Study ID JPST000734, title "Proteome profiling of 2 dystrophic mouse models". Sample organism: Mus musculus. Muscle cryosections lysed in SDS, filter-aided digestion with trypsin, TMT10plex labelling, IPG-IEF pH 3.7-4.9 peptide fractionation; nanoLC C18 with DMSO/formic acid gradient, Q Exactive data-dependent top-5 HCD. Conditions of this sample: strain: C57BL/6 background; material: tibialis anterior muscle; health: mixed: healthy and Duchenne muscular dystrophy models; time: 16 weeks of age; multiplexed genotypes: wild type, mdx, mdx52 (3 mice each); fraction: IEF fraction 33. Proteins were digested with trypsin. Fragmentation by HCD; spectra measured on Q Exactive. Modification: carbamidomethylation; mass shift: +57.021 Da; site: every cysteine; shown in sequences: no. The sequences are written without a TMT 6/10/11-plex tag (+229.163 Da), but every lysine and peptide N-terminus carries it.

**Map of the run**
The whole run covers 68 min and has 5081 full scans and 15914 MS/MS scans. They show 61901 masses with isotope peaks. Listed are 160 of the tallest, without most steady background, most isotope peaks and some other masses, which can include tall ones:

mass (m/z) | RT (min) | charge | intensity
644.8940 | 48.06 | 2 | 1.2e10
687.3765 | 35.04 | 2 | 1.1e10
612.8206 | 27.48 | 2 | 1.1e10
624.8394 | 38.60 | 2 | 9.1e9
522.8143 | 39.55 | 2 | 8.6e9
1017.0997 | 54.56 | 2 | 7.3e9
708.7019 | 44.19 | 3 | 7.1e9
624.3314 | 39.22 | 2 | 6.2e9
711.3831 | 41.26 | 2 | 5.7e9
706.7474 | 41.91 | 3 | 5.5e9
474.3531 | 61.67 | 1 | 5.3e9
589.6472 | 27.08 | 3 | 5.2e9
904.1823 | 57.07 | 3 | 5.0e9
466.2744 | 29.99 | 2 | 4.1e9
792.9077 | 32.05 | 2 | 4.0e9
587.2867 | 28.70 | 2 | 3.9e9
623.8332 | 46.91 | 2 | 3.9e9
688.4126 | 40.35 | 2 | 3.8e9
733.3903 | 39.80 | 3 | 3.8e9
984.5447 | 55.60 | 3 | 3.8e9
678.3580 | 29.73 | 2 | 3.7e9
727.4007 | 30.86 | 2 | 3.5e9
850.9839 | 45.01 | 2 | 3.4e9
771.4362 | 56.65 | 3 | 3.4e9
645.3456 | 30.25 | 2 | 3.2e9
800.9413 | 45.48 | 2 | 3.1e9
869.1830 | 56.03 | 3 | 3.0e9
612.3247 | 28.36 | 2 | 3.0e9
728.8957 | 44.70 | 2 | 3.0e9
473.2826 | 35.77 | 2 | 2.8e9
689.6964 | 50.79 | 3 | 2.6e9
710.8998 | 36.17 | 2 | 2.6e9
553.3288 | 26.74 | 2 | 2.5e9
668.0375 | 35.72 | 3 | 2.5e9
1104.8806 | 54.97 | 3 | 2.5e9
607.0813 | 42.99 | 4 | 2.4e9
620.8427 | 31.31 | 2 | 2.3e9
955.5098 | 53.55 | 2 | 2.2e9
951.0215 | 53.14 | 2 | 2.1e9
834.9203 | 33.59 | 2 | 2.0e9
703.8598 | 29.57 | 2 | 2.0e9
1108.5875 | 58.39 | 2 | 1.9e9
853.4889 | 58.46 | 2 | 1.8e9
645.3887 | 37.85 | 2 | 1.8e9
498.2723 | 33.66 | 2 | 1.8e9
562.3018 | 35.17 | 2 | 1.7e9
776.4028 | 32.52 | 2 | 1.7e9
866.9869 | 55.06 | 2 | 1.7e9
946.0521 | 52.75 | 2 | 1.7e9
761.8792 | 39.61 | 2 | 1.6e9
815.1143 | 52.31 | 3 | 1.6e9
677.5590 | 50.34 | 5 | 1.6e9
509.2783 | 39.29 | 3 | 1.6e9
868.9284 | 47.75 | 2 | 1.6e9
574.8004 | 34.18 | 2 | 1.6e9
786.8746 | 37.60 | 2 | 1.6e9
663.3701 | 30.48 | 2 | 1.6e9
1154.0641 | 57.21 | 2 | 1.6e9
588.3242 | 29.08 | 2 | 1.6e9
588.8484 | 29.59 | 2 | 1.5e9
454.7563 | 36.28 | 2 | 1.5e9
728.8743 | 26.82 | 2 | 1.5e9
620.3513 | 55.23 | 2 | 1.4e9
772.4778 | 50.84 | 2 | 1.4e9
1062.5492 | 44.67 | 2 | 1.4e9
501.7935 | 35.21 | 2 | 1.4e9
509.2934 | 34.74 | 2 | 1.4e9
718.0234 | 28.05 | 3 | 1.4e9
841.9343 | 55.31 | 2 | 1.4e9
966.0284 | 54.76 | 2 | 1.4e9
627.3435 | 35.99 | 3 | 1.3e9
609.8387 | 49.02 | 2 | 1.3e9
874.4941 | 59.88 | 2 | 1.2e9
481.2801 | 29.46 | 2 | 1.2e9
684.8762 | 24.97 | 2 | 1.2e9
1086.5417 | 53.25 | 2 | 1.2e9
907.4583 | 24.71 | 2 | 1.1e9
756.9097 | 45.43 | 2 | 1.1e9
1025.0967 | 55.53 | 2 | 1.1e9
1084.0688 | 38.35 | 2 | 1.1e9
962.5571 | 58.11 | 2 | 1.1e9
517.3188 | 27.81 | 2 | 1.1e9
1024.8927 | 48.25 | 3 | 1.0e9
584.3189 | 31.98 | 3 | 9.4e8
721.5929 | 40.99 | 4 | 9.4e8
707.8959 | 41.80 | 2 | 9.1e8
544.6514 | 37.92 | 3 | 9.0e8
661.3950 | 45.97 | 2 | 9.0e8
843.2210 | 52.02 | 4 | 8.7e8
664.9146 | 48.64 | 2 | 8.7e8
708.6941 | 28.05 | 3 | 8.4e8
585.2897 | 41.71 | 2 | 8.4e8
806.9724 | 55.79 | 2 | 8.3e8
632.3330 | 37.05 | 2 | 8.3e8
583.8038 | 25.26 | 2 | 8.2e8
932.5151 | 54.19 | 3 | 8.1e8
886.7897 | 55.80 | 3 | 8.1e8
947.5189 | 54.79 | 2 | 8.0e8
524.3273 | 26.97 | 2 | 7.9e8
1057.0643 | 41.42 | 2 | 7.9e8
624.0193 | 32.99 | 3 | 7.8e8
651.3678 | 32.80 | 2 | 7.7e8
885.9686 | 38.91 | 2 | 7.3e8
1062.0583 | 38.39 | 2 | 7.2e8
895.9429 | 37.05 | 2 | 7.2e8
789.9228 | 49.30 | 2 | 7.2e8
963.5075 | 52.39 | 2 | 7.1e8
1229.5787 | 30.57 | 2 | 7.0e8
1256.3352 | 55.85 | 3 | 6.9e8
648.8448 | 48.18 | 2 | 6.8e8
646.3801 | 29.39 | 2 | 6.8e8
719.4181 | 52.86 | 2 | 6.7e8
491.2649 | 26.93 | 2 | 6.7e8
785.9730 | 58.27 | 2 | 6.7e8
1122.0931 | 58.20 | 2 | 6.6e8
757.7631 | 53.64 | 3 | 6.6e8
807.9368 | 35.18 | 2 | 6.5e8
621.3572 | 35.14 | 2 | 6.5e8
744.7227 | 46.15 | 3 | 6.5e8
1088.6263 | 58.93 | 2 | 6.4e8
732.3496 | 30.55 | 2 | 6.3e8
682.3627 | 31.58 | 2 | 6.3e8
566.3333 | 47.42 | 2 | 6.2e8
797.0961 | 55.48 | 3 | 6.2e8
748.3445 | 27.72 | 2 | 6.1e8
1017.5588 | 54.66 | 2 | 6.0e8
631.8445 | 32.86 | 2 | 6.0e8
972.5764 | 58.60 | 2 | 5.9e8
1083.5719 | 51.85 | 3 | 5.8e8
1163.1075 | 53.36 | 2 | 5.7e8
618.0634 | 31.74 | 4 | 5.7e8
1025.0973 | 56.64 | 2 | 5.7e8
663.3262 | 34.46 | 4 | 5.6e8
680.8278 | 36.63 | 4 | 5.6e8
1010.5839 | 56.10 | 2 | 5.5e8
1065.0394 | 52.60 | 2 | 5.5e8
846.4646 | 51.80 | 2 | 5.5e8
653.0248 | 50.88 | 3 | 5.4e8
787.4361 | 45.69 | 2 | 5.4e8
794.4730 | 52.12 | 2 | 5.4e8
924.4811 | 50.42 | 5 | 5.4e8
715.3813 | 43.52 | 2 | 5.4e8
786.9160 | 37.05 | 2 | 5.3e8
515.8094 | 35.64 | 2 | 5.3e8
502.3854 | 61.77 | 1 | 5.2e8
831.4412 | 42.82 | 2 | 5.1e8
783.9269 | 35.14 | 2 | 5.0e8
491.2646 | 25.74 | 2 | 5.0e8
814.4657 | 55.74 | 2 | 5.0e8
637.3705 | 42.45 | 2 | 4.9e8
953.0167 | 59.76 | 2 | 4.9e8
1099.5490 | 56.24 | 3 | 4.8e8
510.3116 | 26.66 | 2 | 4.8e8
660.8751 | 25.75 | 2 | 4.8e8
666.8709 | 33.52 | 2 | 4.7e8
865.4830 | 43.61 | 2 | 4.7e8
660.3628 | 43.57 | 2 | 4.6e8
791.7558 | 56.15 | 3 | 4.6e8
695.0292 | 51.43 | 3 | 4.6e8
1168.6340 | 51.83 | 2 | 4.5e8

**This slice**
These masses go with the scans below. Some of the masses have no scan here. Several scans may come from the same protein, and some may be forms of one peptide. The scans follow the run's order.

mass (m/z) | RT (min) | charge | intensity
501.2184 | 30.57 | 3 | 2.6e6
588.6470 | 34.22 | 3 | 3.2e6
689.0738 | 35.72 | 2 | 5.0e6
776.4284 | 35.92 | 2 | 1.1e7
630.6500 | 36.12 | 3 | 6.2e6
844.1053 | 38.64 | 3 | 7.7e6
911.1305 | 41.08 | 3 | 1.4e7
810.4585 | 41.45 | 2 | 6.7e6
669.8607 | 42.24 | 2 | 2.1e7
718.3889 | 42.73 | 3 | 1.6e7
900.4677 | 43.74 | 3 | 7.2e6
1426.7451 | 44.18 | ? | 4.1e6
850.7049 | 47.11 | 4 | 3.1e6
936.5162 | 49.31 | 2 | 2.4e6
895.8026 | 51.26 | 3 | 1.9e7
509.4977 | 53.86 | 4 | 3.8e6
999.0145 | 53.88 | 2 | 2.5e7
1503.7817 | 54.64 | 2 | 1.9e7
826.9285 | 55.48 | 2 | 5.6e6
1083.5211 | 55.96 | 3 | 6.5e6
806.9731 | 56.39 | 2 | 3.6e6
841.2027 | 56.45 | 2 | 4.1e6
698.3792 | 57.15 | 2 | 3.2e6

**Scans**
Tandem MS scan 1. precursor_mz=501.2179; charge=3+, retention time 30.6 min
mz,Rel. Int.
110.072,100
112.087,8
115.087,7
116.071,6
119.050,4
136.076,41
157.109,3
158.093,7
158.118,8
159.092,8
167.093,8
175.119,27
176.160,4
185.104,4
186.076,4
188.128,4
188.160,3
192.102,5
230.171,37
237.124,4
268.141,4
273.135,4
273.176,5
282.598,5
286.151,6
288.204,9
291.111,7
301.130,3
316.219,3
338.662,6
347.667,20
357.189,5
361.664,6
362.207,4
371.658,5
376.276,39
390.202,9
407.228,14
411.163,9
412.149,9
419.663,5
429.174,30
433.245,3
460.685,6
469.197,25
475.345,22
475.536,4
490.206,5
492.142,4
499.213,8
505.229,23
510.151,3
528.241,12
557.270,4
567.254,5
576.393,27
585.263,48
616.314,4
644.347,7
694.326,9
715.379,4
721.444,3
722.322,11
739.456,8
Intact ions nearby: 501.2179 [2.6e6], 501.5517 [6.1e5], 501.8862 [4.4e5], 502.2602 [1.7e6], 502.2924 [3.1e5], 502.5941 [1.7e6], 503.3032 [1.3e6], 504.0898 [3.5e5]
Fragment ions: no assignments
Ranked matches: no confident match

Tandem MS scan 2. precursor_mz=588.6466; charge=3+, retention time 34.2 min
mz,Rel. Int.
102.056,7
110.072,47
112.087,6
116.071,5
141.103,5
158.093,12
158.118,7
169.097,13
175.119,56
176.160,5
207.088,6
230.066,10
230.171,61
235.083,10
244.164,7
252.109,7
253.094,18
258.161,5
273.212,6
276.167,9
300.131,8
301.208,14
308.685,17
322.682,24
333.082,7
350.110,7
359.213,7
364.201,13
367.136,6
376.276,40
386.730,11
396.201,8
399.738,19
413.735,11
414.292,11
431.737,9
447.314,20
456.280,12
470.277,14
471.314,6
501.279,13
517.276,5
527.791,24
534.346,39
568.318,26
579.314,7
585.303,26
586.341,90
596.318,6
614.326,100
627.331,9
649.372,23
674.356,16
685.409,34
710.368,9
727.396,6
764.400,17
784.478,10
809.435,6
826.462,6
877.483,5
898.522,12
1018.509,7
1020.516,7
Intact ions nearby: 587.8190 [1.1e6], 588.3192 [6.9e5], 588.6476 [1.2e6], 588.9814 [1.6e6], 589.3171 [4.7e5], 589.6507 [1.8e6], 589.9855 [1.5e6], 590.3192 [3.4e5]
Fragment ions:
y1: 175.119
y5: 517.276
y6: 614.326
b1: 301.208
b2: 414.292
b3: 471.314
b4: 586.341
b5: 685.409
b6: 784.478
b7: 898.522
y1-17: 158.093
y6-18: 596.318
a1: 273.212
int. PA-28: 141.103
int. PA: 169.097
int. NH: 252.109
int. HD: 253.094
int. NHD: 367.136
imm H: 110.072
imm R-17: 112.087
cleaved tag: 230.171
Ranked matches: {"AIGDVVNHDPAVGDR": 0.99}

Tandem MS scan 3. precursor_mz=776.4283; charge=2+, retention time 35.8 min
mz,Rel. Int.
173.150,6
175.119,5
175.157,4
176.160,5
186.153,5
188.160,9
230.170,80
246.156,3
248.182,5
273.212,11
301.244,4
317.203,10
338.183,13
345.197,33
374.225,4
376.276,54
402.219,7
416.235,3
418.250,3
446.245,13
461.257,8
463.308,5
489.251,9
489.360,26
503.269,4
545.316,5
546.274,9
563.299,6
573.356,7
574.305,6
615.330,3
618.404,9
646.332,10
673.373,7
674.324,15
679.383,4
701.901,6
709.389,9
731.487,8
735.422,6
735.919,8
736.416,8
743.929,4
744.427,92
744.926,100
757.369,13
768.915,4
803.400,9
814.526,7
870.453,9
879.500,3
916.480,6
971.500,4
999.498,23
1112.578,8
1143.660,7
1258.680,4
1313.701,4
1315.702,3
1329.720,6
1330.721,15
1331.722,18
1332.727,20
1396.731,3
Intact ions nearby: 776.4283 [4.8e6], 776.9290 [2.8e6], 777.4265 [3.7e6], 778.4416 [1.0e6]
Fragment ions:
y1: 376.276
y2: 489.360
y3: 618.404
y4: 731.487
b1: 345.197
b2: 402.219
b3: 489.251
b4: 546.274
b5: 674.324
y5-64: 814.526
y9-64: 1143.660
b6-64: 757.369
b7-64: 870.453
b8-64: 999.498
b9-64: 1112.578
a1: 317.203
a2: 374.225
a3: 461.257
a5: 646.332
prec-64^2: 744.427
cleaved tag: 230.170
prec-64^2+i: 744.926
Ranked matches: {"DGSGQM(ox)LEIK": 0.99}

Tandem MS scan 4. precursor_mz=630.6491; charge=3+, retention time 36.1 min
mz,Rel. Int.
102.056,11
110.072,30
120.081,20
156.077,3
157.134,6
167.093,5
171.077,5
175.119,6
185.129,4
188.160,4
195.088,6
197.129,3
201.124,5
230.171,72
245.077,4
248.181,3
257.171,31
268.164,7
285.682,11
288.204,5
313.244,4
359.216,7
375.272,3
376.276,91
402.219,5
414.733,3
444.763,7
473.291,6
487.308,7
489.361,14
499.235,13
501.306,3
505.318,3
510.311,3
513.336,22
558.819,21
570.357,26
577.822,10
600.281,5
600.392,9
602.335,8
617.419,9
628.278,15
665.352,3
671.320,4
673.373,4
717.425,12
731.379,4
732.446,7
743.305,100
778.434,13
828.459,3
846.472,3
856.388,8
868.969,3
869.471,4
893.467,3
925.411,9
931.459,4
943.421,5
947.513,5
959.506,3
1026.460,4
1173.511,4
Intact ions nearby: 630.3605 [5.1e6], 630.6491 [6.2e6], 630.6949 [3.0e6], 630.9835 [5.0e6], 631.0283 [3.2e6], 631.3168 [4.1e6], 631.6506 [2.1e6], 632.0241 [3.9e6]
Fragment ions:
y1: 376.276
y2: 513.336
y2^2: 257.171
y3: 570.357
y3^2: 285.682
y4: 717.425
y4^2: 359.216
y5: 846.472
y6: 947.513
b2: 402.219
b3: 499.235
b4: 628.278
b5: 743.305
b6: 856.388
b7: 943.421
b9: 1173.511
y5-18: 828.459
y5-18^2: 414.733
b7-18: 925.411
b8-18: 1026.460
a4: 600.281
int. GH-28: 167.093
int. GH: 195.088
int. IS: 201.124
int. ED: 245.077
imm E: 102.056
imm H: 110.072
imm F: 120.081
cleaved tag: 230.171
Ranked matches: {"GDD(-h2o)EDISTEFGHK": 0.85, "something else": 0.15}

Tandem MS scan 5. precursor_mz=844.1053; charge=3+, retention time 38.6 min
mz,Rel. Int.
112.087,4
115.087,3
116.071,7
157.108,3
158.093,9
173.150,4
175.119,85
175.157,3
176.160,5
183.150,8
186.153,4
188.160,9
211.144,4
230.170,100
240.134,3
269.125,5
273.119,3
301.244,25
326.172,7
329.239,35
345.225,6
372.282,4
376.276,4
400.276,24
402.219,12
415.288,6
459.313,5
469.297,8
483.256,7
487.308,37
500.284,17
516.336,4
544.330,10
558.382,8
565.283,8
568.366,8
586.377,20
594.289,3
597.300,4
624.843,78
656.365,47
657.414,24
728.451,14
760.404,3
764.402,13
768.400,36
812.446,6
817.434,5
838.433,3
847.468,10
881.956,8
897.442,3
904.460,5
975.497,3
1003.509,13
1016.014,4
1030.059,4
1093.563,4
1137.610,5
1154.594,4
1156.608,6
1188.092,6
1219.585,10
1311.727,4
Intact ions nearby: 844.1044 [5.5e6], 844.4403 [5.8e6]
Fragment ions:
y1: 175.119
y4: 500.284
y7: 768.400
y8: 897.442
y10: 1311.727
y10^2: 656.365
y12^2: 764.402
b1: 329.239
b2: 400.276
b3: 487.308
b4: 586.377
b5: 657.414
b6: 728.451
b8: 1003.509
b10: 1219.585
b12^2: 817.434
b13^2: 881.956
b16^2: 1016.014
y1-18: 157.108
y1-17: 158.093
y2-17: 273.119
y4-17: 483.256
y5-17: 597.300
b3-18: 469.297
b4-18: 568.366
a1: 301.244
a2: 372.282
a3: 459.313
a4: 558.382
prec-17^3: 838.433
int. PL-28: 183.150
int. PL: 211.144
int. PGN: 269.125
int. PLD: 326.172
int. GK: 415.288
int. GKE: 544.330
int. PGNPLD: 594.289
imm R-17: 112.087
cleaved tag: 230.170
Ranked matches: {"VASVAACDTDGKEPGNPLDR": 0.99}

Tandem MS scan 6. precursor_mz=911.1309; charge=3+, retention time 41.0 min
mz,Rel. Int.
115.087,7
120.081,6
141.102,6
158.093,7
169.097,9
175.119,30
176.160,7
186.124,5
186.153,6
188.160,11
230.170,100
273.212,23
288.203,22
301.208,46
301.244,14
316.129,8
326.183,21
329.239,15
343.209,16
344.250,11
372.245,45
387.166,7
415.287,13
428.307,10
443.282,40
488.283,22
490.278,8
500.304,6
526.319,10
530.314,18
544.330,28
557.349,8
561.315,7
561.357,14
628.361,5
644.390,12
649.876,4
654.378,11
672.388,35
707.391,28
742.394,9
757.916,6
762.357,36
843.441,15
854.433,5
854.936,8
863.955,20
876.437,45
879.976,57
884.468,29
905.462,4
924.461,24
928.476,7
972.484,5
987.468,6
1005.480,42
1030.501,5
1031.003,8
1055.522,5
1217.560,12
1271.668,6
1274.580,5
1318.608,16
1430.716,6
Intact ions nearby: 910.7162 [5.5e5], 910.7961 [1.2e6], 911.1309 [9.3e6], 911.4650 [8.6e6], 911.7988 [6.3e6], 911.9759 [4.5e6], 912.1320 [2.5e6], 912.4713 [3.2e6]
Fragment ions:
y1: 175.119
y3: 343.209
y4: 490.278
y5: 561.315
y7: 876.437
y8: 1005.480
y10: 1217.560
y11: 1318.608
y14^2: 924.461
y16^2: 1030.501
b1: 301.208
b2: 372.245
b3: 443.282
b4: 544.330
b5: 672.388
b7: 884.468
b9^2: 649.876
b10^2: 707.391
b11^2: 757.916
b13^2: 863.955
b14^2: 928.476
y1-17: 158.093
y3-17: 326.183
y6-17: 762.357
y8-18: 987.468
b4-18: 526.319
b5-18: 654.378
a1: 273.212
a2: 344.250
a3: 415.287
a5: 644.390
prec-17^3: 905.462
int. PA-28: 141.102
int. PA: 169.097
int. PW(diox): 316.129
int. PW(diox)A: 387.166
int. DGK: 530.314
int. PDGKD: 742.394
int. PDGKDT: 843.441
imm F: 120.081
cleaved tag: 230.170
y16^2+i: 1031.003
Ranked matches: {"AAATQPDGKDTPDEPW(diox)AFPAR": 0.90}

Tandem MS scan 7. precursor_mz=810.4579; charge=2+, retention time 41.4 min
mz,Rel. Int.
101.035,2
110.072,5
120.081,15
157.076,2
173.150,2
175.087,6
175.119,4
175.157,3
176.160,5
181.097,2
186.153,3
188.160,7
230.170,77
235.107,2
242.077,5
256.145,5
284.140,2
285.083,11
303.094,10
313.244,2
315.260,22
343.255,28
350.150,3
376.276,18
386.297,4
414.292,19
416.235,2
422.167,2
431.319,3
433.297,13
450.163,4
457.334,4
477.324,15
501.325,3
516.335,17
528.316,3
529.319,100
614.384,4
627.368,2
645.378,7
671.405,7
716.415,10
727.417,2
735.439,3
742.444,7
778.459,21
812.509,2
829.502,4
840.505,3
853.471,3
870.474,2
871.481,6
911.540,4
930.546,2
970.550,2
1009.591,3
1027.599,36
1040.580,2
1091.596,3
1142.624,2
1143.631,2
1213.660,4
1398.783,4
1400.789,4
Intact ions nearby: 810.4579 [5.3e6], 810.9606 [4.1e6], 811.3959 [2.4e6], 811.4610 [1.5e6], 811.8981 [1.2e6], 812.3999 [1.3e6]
Fragment ions:
y1: 376.276
y2: 433.297
y8: 1091.596
b1: 343.255
b2: 414.292
b3: 529.319
b5: 727.417
b6: 840.505
b7: 911.540
b8: 1040.580
y3-64: 516.335
y4-64: 645.378
y5-64: 716.415
y6-64: 829.502
y7-64: 930.546
y8-64: 1027.599
y9-64: 1142.624
y10-64: 1213.660
a1: 315.260
a2: 386.297
a3: 501.325
a6: 812.509
prec-64^2: 778.459
cleaved tag: 230.170
y9-64+i: 1143.631
Ranked matches: {"IADPTLAEM(ox)GK": 0.99}

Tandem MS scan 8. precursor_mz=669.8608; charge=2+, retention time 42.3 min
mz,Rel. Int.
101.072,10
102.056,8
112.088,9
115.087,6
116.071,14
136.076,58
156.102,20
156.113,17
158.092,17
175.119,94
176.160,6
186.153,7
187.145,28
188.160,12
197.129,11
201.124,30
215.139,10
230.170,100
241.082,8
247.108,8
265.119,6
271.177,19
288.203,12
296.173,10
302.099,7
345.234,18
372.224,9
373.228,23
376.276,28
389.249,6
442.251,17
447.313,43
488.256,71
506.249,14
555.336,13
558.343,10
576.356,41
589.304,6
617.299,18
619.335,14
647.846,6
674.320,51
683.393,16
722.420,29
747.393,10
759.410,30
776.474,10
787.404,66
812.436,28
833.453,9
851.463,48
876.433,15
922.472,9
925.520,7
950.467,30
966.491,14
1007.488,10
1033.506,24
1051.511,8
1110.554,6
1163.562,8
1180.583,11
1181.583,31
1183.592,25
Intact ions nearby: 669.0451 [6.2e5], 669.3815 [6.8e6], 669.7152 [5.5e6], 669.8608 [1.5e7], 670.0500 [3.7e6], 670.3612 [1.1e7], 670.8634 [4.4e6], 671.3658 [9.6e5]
Fragment ions:
y1: 175.119
y2: 288.203
y3: 389.249
y6: 722.420
y7: 851.463
y8: 966.491
b1: 373.228
b2: 488.256
b3: 617.299
b4: 674.320
b5: 787.404
b6: 950.467
b7: 1051.511
y1-17: 158.092
y2-17: 271.177
y3-17: 372.224
y7-18: 833.453
b7-18: 1033.506
a1: 345.234
a3: 589.304
a5: 759.410
a6: 922.472
int. TI-28: 187.145
int. TI-18: 197.129
int. TI: 215.139
int. YT-18: 247.108
int. YT: 265.119
int. DEG: 302.099
imm E: 102.056
imm R-17: 112.088
imm Y: 136.076
cleaved tag: 230.170
Ranked matches: {"E(me)DEGLYTIR": 0.90}

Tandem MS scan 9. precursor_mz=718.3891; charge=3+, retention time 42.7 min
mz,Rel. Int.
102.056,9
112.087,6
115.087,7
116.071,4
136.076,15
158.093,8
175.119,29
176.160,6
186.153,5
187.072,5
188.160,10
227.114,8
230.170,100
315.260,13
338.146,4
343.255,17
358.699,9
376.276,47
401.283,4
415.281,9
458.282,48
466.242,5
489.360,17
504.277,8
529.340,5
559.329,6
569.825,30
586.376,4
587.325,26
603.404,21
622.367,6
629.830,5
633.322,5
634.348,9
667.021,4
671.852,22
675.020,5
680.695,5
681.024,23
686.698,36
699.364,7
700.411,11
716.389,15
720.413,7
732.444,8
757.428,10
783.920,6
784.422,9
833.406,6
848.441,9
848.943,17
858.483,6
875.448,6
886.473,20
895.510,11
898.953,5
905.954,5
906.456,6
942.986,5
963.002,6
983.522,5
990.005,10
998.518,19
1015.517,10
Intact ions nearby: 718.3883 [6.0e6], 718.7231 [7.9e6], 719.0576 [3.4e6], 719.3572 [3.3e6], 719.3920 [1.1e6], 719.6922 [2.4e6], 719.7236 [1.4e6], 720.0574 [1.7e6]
Fragment ions:
y1: 376.276
y2: 489.360
y3: 603.404
y4: 732.444
y5: 895.510
y7^2: 569.825
y8^2: 634.348
y11^2: 783.920
y12^2: 848.441
y13^2: 905.954
b1: 343.255
b2: 458.282
b3: 587.325
b4: 700.411
b5: 757.428
b6: 886.473
b7: 1015.517
b9^2: 629.830
y3-17: 586.376
a1: 315.260
a3: 559.329
a6: 858.483
int. GE: 187.072
imm E: 102.056
imm R-17: 112.087
imm Y: 136.076
cleaved tag: 230.170
y11^2+i: 784.422
y12^2+i: 848.943
y13^2+i: 906.456
Ranked matches: {"IDELGEESRYENIK": 0.99}

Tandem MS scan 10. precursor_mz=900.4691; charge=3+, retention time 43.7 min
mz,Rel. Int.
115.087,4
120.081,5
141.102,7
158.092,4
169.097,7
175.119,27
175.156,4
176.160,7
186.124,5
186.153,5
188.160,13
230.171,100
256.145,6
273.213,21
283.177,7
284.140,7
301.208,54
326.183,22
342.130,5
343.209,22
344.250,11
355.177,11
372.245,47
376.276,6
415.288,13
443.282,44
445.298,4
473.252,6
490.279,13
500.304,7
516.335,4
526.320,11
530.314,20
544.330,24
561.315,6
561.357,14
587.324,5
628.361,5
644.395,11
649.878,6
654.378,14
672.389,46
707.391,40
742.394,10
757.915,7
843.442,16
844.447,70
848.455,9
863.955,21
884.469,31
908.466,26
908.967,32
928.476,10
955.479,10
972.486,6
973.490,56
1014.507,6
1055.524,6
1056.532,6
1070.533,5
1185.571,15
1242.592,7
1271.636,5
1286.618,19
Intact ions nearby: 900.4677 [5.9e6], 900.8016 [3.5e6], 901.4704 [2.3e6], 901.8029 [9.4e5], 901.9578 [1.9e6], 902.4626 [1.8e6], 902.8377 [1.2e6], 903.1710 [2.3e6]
Compared with scan 6, this peptide measures about 31.99 Da lighter. The peaks in common include that scan's b10^2, b11^2, b13^2, b14^2, y1, y3, y4 and y5. Moved by the same mass, divided by the ion's charge: that scan's y7 to 844.447, y8 to 973.490, y10 to 1185.571, y11 to 1286.618, y14^2 to 908.466.
Fragment ions:
y1: 175.119
y3: 343.209
y4: 490.279
y5: 561.315
y7: 844.447
y8: 973.490
y10: 1185.571
y11: 1286.618
y14^2: 908.466
y16^2: 1014.507
b1: 301.208
b2: 372.245
b3: 443.282
b4: 544.330
b5: 672.389
b7: 884.469
b9^2: 649.878
b10^2: 707.391
b11^2: 757.915
b13^2: 863.955
b14^2: 928.476
y1-17: 158.092
y3-17: 326.183
y4-17: 473.252
y8-18: 955.479
b4-18: 526.320
b5-18: 654.378
a1: 273.213
a2: 344.250
a3: 415.288
a4: 516.335
a5: 644.395
int. PA-28: 141.102
int. PA: 169.097
int. PW-28: 256.145
int. PW: 284.140
int. PDE: 342.130
int. PWA: 355.177
int. DGK: 530.314
int. PDGKD: 742.394
int. PDGKDT: 843.442
imm F: 120.081
cleaved tag: 230.171
y14^2+i: 908.967
Ranked matches: {"AAATQPDGKDTPDEPWAFPAR": 0.99}

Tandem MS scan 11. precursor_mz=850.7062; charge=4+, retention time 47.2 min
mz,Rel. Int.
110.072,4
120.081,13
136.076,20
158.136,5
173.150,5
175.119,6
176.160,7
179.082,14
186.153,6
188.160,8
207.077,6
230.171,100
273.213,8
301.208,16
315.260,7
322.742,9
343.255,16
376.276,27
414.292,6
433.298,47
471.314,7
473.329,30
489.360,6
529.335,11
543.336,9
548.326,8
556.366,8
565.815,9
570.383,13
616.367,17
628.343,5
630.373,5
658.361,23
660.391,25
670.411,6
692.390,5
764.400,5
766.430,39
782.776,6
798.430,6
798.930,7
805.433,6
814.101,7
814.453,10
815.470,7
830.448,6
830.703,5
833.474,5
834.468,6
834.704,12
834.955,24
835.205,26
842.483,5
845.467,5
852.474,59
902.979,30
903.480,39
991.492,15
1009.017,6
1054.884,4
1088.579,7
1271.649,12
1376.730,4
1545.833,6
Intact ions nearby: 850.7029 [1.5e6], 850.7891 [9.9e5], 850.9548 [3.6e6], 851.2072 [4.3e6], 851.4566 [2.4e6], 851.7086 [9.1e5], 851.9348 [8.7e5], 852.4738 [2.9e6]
Fragment ions:
y1: 376.276
y2: 473.329
y7^2: 692.390
y9^2: 798.430
b1: 301.208
b2: 414.292
b3: 543.336
b4: 658.361
b5: 805.433
b7: 991.492
b11^2: 845.467
b12^2: 902.979
b14^2: 1009.017
y3-64: 556.366
y4-64: 670.411
y5-64: 833.474
y7-64^2: 660.391
y9-64^2: 766.430
a1: 273.213
prec-64^4: 834.704
imm F: 120.081
imm Y: 136.076
cleaved tag: 230.171
y9^2+i: 798.930
prec-64^4+i: 834.955
prec-64^4+2i: 835.205
b12^2+i: 903.480
Ranked matches: {"ALEDFADNIKNDPDKEYNM(ox)PK": 0.99}

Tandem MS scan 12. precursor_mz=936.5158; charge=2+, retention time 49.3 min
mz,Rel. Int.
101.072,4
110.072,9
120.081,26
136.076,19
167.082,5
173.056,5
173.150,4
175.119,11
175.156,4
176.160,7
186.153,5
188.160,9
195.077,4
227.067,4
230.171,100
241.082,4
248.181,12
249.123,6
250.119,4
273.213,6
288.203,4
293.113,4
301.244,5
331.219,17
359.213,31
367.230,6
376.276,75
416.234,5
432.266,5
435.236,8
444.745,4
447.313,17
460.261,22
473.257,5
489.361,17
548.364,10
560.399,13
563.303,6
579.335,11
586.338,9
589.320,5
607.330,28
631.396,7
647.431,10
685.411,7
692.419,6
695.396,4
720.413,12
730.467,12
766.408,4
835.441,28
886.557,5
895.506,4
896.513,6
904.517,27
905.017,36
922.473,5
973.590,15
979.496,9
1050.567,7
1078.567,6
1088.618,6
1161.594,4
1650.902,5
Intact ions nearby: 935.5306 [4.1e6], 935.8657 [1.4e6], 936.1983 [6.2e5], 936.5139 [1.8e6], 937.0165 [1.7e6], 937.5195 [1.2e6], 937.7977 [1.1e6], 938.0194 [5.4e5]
Fragment ions:
y1: 376.276
y2: 489.361
y3: 560.399
y4: 647.431
b1: 359.213
b2: 460.261
b3: 607.330
b4: 720.413
b5: 835.441
b6: 922.473
b7: 979.496
b8: 1078.567
y5-64: 730.467
y7-64: 886.557
y8-64: 973.590
y9-64: 1088.618
b3-18: 589.320
b9-64: 1161.594
a1: 331.219
a2: 432.266
a3: 579.335
a4: 692.419
a8: 1050.567
prec-64^2: 904.517
int. TF: 249.123
imm F: 120.081
cleaved tag: 230.171
prec-64^2+i: 905.017
Ranked matches: {"ETFIDSGVM(ox)SAIK": 0.99}

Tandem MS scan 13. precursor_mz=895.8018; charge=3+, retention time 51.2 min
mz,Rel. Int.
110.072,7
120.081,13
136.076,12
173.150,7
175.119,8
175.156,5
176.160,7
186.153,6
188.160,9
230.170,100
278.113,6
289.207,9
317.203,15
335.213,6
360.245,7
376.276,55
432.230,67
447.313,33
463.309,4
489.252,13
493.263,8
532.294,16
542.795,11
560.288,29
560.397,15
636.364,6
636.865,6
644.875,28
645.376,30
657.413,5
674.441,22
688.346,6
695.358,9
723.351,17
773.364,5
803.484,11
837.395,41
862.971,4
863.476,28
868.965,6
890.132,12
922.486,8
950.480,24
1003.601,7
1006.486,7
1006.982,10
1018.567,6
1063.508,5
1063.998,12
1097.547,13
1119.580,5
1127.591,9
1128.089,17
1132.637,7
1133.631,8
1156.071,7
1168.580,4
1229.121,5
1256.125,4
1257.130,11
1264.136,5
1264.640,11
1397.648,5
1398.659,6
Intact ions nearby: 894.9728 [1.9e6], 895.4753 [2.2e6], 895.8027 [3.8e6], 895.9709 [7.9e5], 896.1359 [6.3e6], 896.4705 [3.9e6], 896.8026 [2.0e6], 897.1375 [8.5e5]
Fragment ions:
y1: 376.276
y2: 447.313
y3: 560.397
y4: 674.441
y5: 803.484
y7: 1003.601
y8: 1132.637
y9^2: 644.875
y18^2: 1127.591
b1: 317.203
b2: 432.230
b3: 489.252
b4: 560.288
b5: 723.351
b6: 837.395
b7: 950.480
b8: 1097.547
b9: 1168.580
b11: 1397.648
b16^2: 1006.486
b17^2: 1063.508
y4-17: 657.413
y9-17^2: 636.364
a1: 289.207
a4: 532.294
a5: 695.358
a7: 922.486
prec-17^3: 890.132
int. YN: 278.113
imm F: 120.081
imm Y: 136.076
cleaved tag: 230.170
y9-17^2+i: 636.865
y9^2+i: 645.376
b16^2+i: 1006.982
y18^2+i: 1128.089
y8+i: 1133.631
b11+i: 1398.659
Ranked matches: {"SN(deam)GAYNIFANDRESIENLAK": 0.99}

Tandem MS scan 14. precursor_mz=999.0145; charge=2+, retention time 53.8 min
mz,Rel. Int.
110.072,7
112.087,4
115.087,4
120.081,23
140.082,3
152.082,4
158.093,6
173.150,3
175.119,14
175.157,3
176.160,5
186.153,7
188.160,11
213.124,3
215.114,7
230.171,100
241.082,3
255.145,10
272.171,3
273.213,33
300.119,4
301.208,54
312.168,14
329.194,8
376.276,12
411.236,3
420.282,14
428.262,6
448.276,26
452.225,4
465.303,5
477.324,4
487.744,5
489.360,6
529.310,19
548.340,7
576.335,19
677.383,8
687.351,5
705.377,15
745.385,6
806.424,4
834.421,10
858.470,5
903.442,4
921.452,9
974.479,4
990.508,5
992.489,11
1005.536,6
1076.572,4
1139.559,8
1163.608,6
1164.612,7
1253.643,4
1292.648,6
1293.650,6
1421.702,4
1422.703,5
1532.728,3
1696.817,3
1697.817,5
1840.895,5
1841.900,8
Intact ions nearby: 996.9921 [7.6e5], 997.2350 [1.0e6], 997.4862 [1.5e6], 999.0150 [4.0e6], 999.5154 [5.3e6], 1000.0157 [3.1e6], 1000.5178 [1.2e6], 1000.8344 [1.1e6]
Fragment ions:
y1: 175.119
y2: 272.171
y3: 329.194
y4: 428.262
y5: 529.310
y7: 745.385
y8: 858.470
y9: 1005.536
y10: 1076.572
y11: 1163.608
y12: 1292.648
y13: 1421.702
y15: 1696.817
b1: 301.208
b2: 448.276
b3: 576.335
b4: 705.377
b5: 834.421
b6: 921.452
b7: 992.489
b8: 1139.559
y1-17: 158.093
y2-17: 255.145
y3-17: 312.168
y4-17: 411.236
y14-17: 1532.728
b6-18: 903.442
b7-18: 974.479
a1: 273.213
a2: 420.282
a3: 548.340
a4: 677.383
a5: 806.424
prec-17^2: 990.508
imm R-17: 112.087
imm F: 120.081
cleaved tag: 230.171
y11+i: 1164.612
y12+i: 1293.650
y13+i: 1422.703
y15+i: 1697.817
Ranked matches: {"AFQEESAFLSETVGPR": 0.99}

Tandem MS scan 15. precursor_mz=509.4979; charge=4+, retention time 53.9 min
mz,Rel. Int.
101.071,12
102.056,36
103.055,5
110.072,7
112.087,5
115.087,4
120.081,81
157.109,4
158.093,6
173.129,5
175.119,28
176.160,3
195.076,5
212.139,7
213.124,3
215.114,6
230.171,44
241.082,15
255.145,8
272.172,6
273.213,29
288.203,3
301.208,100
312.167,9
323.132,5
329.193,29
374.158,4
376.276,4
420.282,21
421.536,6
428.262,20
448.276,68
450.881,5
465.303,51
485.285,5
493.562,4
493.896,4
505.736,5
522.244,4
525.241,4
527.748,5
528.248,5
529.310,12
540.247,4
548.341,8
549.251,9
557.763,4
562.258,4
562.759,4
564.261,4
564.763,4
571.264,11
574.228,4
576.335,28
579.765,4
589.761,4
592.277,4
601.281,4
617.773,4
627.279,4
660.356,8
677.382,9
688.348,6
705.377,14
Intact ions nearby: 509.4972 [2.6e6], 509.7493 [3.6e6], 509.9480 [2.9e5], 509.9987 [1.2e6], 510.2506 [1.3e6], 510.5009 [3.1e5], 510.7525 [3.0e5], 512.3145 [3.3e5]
Compared with scan 14, this peptide measures about 37.95 Da heavier. The peaks in common include scan 14's b2, b3, b4, y1, y2, y3, y4 and y5.
Fragment ions:
y1: 175.119
y2: 272.172
y3: 329.193
y4: 428.262
y5: 529.310
y9^2: 522.244
y10^2: 557.763
y11^2: 601.281
b1: 301.208
b2: 448.276
b3: 576.335
b4: 705.377
y1-18: 157.109
y1-17: 158.093
y2-17: 255.145
y3-17: 312.167
y10-17^2: 549.251
y11-18^2: 592.277
b4-17: 688.348
a1: 273.213
a2: 420.282
a3: 548.341
a4: 677.382
imm Q: 101.071
imm E: 102.056
imm R-17: 112.087
imm F: 120.081
cleaved tag: 230.171
Ranked matches: {"AFQEESAFLSETVGPR, carrying a calcium ion in place of two protons (+37.947 Da) at an undetermined site": 0.90}

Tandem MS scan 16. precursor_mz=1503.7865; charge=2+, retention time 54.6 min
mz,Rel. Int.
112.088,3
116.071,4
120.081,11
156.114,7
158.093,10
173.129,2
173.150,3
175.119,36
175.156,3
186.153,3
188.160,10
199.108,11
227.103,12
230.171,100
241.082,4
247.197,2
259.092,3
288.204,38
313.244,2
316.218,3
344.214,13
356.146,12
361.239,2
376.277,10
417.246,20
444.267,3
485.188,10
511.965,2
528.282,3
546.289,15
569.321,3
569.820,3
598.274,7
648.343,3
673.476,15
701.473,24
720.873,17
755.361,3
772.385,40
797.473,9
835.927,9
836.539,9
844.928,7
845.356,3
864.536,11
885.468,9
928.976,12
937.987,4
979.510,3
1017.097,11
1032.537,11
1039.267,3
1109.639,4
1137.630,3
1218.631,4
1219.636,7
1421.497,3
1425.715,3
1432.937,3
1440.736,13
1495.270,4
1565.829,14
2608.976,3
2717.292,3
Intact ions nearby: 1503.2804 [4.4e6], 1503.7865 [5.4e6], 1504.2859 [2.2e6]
Fragment ions:
y1: 175.119
y2: 288.204
y3: 417.246
y4: 546.289
y6: 772.385
y7: 885.468
y8: 1032.537
y10: 1218.631
y13: 1565.829
b1: 344.214
b2: 701.473
b3: 864.536
b6: 1137.630
b9: 1440.736
b11^2: 844.928
b13^2: 937.987
y1-17: 158.093
y4-18: 528.282
y6-17: 755.361
b11-18^2: 835.927
b13-18^2: 928.976
a1: 316.218
a2: 673.476
a3: 836.539
a6: 1109.639
int. PE-28: 199.108
int. PE: 227.103
int. EE-18: 241.082
int. EE: 259.092
int. PEE: 356.146
int. PEEE: 485.188
int. PEEEL: 598.274
imm R-17: 112.088
imm F: 120.081
cleaved tag: 230.171
y10+i: 1219.636
Ranked matches: {"NKYGSETSDFTVSVFIPEEELR isolated at M+1": 0.99}

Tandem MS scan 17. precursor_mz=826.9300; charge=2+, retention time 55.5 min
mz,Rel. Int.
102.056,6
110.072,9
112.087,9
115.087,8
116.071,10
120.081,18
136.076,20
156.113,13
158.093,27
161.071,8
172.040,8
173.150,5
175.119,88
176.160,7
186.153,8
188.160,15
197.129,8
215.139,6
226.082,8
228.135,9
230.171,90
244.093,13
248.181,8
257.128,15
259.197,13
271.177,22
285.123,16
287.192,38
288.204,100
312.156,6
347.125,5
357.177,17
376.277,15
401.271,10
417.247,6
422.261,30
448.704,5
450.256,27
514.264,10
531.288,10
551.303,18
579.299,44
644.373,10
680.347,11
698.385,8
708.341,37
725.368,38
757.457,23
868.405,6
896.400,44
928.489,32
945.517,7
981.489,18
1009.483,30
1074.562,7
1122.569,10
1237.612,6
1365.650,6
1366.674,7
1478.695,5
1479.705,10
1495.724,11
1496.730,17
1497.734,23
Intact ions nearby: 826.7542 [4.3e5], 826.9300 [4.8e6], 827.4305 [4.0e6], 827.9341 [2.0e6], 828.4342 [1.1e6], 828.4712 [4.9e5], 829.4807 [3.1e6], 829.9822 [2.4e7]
Fragment ions:
y1: 175.119
y2: 288.204
y4: 531.288
y5: 644.373
y10: 1237.612
y11: 1366.674
b1: 287.192
b7: 1009.483
b8: 1122.569
b10: 1365.650
b11: 1478.695
y1-17: 158.093
y2-17: 271.177
y4-17: 514.264
a1: 259.197
int. LDQ: 357.177
imm E: 102.056
imm R-17: 112.087
imm Y: 136.076
cleaved tag: 230.171
Ranked matches: {"GEDYISDLDQLR": 0.90}

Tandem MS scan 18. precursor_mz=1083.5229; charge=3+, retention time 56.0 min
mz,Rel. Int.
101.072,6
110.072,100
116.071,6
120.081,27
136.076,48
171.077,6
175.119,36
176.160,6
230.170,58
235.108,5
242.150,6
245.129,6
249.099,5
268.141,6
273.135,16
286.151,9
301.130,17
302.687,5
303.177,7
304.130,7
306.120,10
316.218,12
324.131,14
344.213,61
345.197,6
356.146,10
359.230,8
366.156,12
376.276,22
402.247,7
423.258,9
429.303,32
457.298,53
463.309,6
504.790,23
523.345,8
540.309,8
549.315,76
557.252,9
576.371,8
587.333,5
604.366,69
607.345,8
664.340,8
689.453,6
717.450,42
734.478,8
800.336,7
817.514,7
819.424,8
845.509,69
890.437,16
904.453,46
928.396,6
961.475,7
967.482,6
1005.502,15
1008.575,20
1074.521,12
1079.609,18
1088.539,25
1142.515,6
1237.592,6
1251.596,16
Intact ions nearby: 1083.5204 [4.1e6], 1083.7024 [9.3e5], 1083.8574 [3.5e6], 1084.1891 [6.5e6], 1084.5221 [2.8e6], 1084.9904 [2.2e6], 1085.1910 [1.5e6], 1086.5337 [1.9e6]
Fragment ions:
y1: 175.119
y2: 303.177
y3: 402.247
y4: 549.315
y5: 664.340
y7: 904.453
y8: 1005.502
b1: 344.213
b2: 457.298
b3: 604.366
b4: 717.450
b5: 845.509
b6: 1008.575
b7: 1079.609
b15^2: 967.482
y2-17: 286.151
y9-64: 1088.539
y10-64: 1251.596
a1: 316.218
a2: 429.303
a3: 576.371
a4: 689.453
a5: 817.514
int. YA: 235.108
int. LQ: 242.150
int. HY-28: 273.135
int. HY: 301.130
int. GEH-18: 306.120
int. GEH: 324.131
int. PE(me)D: 356.146
imm Q: 101.072
imm H: 110.072
imm F: 120.081
imm Y: 136.076
cleaved tag: 230.170
Ranked matches: {"NIFLQYASTEVDGEHYM(ox)TPE(me)DFVQR": 0.80, "something else": 0.20}

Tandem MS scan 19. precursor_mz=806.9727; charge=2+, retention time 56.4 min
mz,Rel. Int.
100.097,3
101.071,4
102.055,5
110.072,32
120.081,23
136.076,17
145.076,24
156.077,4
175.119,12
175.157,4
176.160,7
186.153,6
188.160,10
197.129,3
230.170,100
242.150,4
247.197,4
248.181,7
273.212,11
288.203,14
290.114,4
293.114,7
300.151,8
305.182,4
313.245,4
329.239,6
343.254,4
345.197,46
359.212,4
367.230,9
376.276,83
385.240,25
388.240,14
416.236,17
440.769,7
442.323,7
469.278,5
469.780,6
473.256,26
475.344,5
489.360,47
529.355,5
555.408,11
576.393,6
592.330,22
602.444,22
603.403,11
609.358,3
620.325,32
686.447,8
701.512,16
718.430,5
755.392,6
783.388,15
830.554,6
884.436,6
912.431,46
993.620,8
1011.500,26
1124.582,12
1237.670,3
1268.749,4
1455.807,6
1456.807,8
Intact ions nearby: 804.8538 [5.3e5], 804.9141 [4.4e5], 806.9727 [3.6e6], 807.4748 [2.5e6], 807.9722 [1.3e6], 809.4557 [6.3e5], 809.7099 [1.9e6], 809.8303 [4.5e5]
Fragment ions:
y1: 376.276
y2: 489.360
y3: 602.444
y4: 701.512
y5: 830.554
y6: 993.620
y9: 1268.749
b1: 345.197
b2: 416.236
b3: 473.256
b4: 620.325
b5: 783.388
b6: 912.431
b7: 1011.500
b8: 1124.582
b9: 1237.670
a2: 388.240
a4: 592.330
a5: 755.392
a6: 884.436
int. YE: 293.114
imm E: 102.055
imm F: 120.081
imm Y: 136.076
cleaved tag: 230.170
Ranked matches: {"DAGFYEVILK": 0.99}

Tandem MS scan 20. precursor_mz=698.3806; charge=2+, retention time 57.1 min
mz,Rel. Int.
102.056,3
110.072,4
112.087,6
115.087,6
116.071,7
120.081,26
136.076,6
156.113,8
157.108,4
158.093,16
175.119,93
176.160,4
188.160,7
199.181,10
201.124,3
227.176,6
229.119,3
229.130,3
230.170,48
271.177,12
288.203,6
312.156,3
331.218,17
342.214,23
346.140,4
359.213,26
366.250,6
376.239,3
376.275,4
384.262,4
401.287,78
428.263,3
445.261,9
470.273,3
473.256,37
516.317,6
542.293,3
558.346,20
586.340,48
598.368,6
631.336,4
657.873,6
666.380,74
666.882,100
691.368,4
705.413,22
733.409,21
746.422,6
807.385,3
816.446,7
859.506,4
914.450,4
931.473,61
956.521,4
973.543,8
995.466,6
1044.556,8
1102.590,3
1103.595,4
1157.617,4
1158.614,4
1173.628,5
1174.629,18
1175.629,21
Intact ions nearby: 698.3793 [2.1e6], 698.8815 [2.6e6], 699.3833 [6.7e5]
Fragment ions:
y1: 175.119
y2: 288.203
y3: 401.287
y4: 516.317
b1: 359.213
b2: 473.256
b3: 586.340
b4: 733.409
b6: 995.466
y1-18: 157.108
y1-17: 158.093
y2-17: 271.177
y3-17: 384.262
y6-64: 746.422
y7-64: 859.506
y8-64: 973.543
b5-64: 816.446
b6-64: 931.473
b7-64: 1044.556
a1: 331.218
a2: 445.261
a3: 558.346
a4: 705.413
prec-64^2: 666.380
int. LL-28: 199.181
int. DL-28: 201.124
int. LL: 227.176
int. DL: 229.119
imm E: 102.056
imm R-17: 112.087
imm F: 120.081
cleaved tag: 230.170
prec-64^2+i: 666.882
Ranked matches: {"ENLFM(ox)DLLR": 0.99}

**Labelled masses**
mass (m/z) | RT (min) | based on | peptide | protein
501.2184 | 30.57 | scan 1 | no label | -
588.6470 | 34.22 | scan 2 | AIGDVVNHDPAVGDR | Pygm
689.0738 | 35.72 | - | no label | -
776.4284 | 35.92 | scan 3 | DGSGQM(ox)LEIK | Xirp2
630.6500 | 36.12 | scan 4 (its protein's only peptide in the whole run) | GDD(-h2o)EDISTEFGHK | Hrc (rests on one peptide)
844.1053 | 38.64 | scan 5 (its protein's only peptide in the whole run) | VASVAACDTDGKEPGNPLDR | Tefm (rests on one peptide)
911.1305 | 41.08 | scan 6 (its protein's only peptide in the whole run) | AAATQPDGKDTPDEPW(diox)AFPAR | Snd1 (rests on one peptide)
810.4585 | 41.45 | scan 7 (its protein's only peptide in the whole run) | IADPTLAEM(ox)GK | Pdxdc1 (rests on one peptide)
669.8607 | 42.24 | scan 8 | E(me)DEGLYTIR | Myom1
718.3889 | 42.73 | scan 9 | IDELGEESRYENIK | Xirp2
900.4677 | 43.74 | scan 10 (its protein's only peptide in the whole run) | AAATQPDGKDTPDEPWAFPAR | Snd1 (rests on one peptide)
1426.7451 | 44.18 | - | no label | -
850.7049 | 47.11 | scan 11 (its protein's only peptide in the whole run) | ALEDFADNIKNDPDKEYNM(ox)PK | Exoc7 (rests on one peptide)
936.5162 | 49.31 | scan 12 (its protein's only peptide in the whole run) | ETFIDSGVM(ox)SAIK | Iws1 (rests on one peptide)
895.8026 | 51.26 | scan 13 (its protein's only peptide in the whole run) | SN(deam)GAYNIFANDRESIENLAK | Nid1 (rests on one peptide)
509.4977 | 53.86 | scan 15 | AFQEESAFLSETVGPR and a calcium ion in place of two protons (+37.947 Da), position not fixed by the fragments | a variant or close relative of Xirp2
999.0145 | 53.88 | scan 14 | AFQEESAFLSETVGPR | a variant or close relative of Xirp2
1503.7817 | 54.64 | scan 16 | NKYGSETSDFTVSVFIPEEELR isolated at M+1 | Myom1
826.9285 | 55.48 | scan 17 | GEDYISDLDQLR | Pygm
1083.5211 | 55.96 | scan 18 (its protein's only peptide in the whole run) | NIFLQYASTEVDGEHYM(ox)TPE(me)DFVQR (uncertain) | Slc25a12, if the peptide is right (rests on one peptide)
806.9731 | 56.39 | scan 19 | DAGFYEVILK | Myom1
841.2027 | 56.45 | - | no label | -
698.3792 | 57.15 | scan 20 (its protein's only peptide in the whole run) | ENLFM(ox)DLLR | Nup205 (rests on one peptide)

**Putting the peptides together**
- Scans 2 and 17: 2 peptides of Glycogen phosphorylase, muscle form (Pygm, Q9WUB3). These scans cover residues 509-520 and 626-640 of its 842 residues.
- Scans 3, 9, 14 and 15: 3 peptides of Xin actin-binding repeat-containing protein 2 (Xirp2, Q4U4S6) or of its close relatives.
- Scans 8, 16 and 19: 3 peptides of Myomesin-1 (Myom1, Q62234). These scans cover residues 455-463, 1404-1413 and 1632-1653 of its 1667 residues.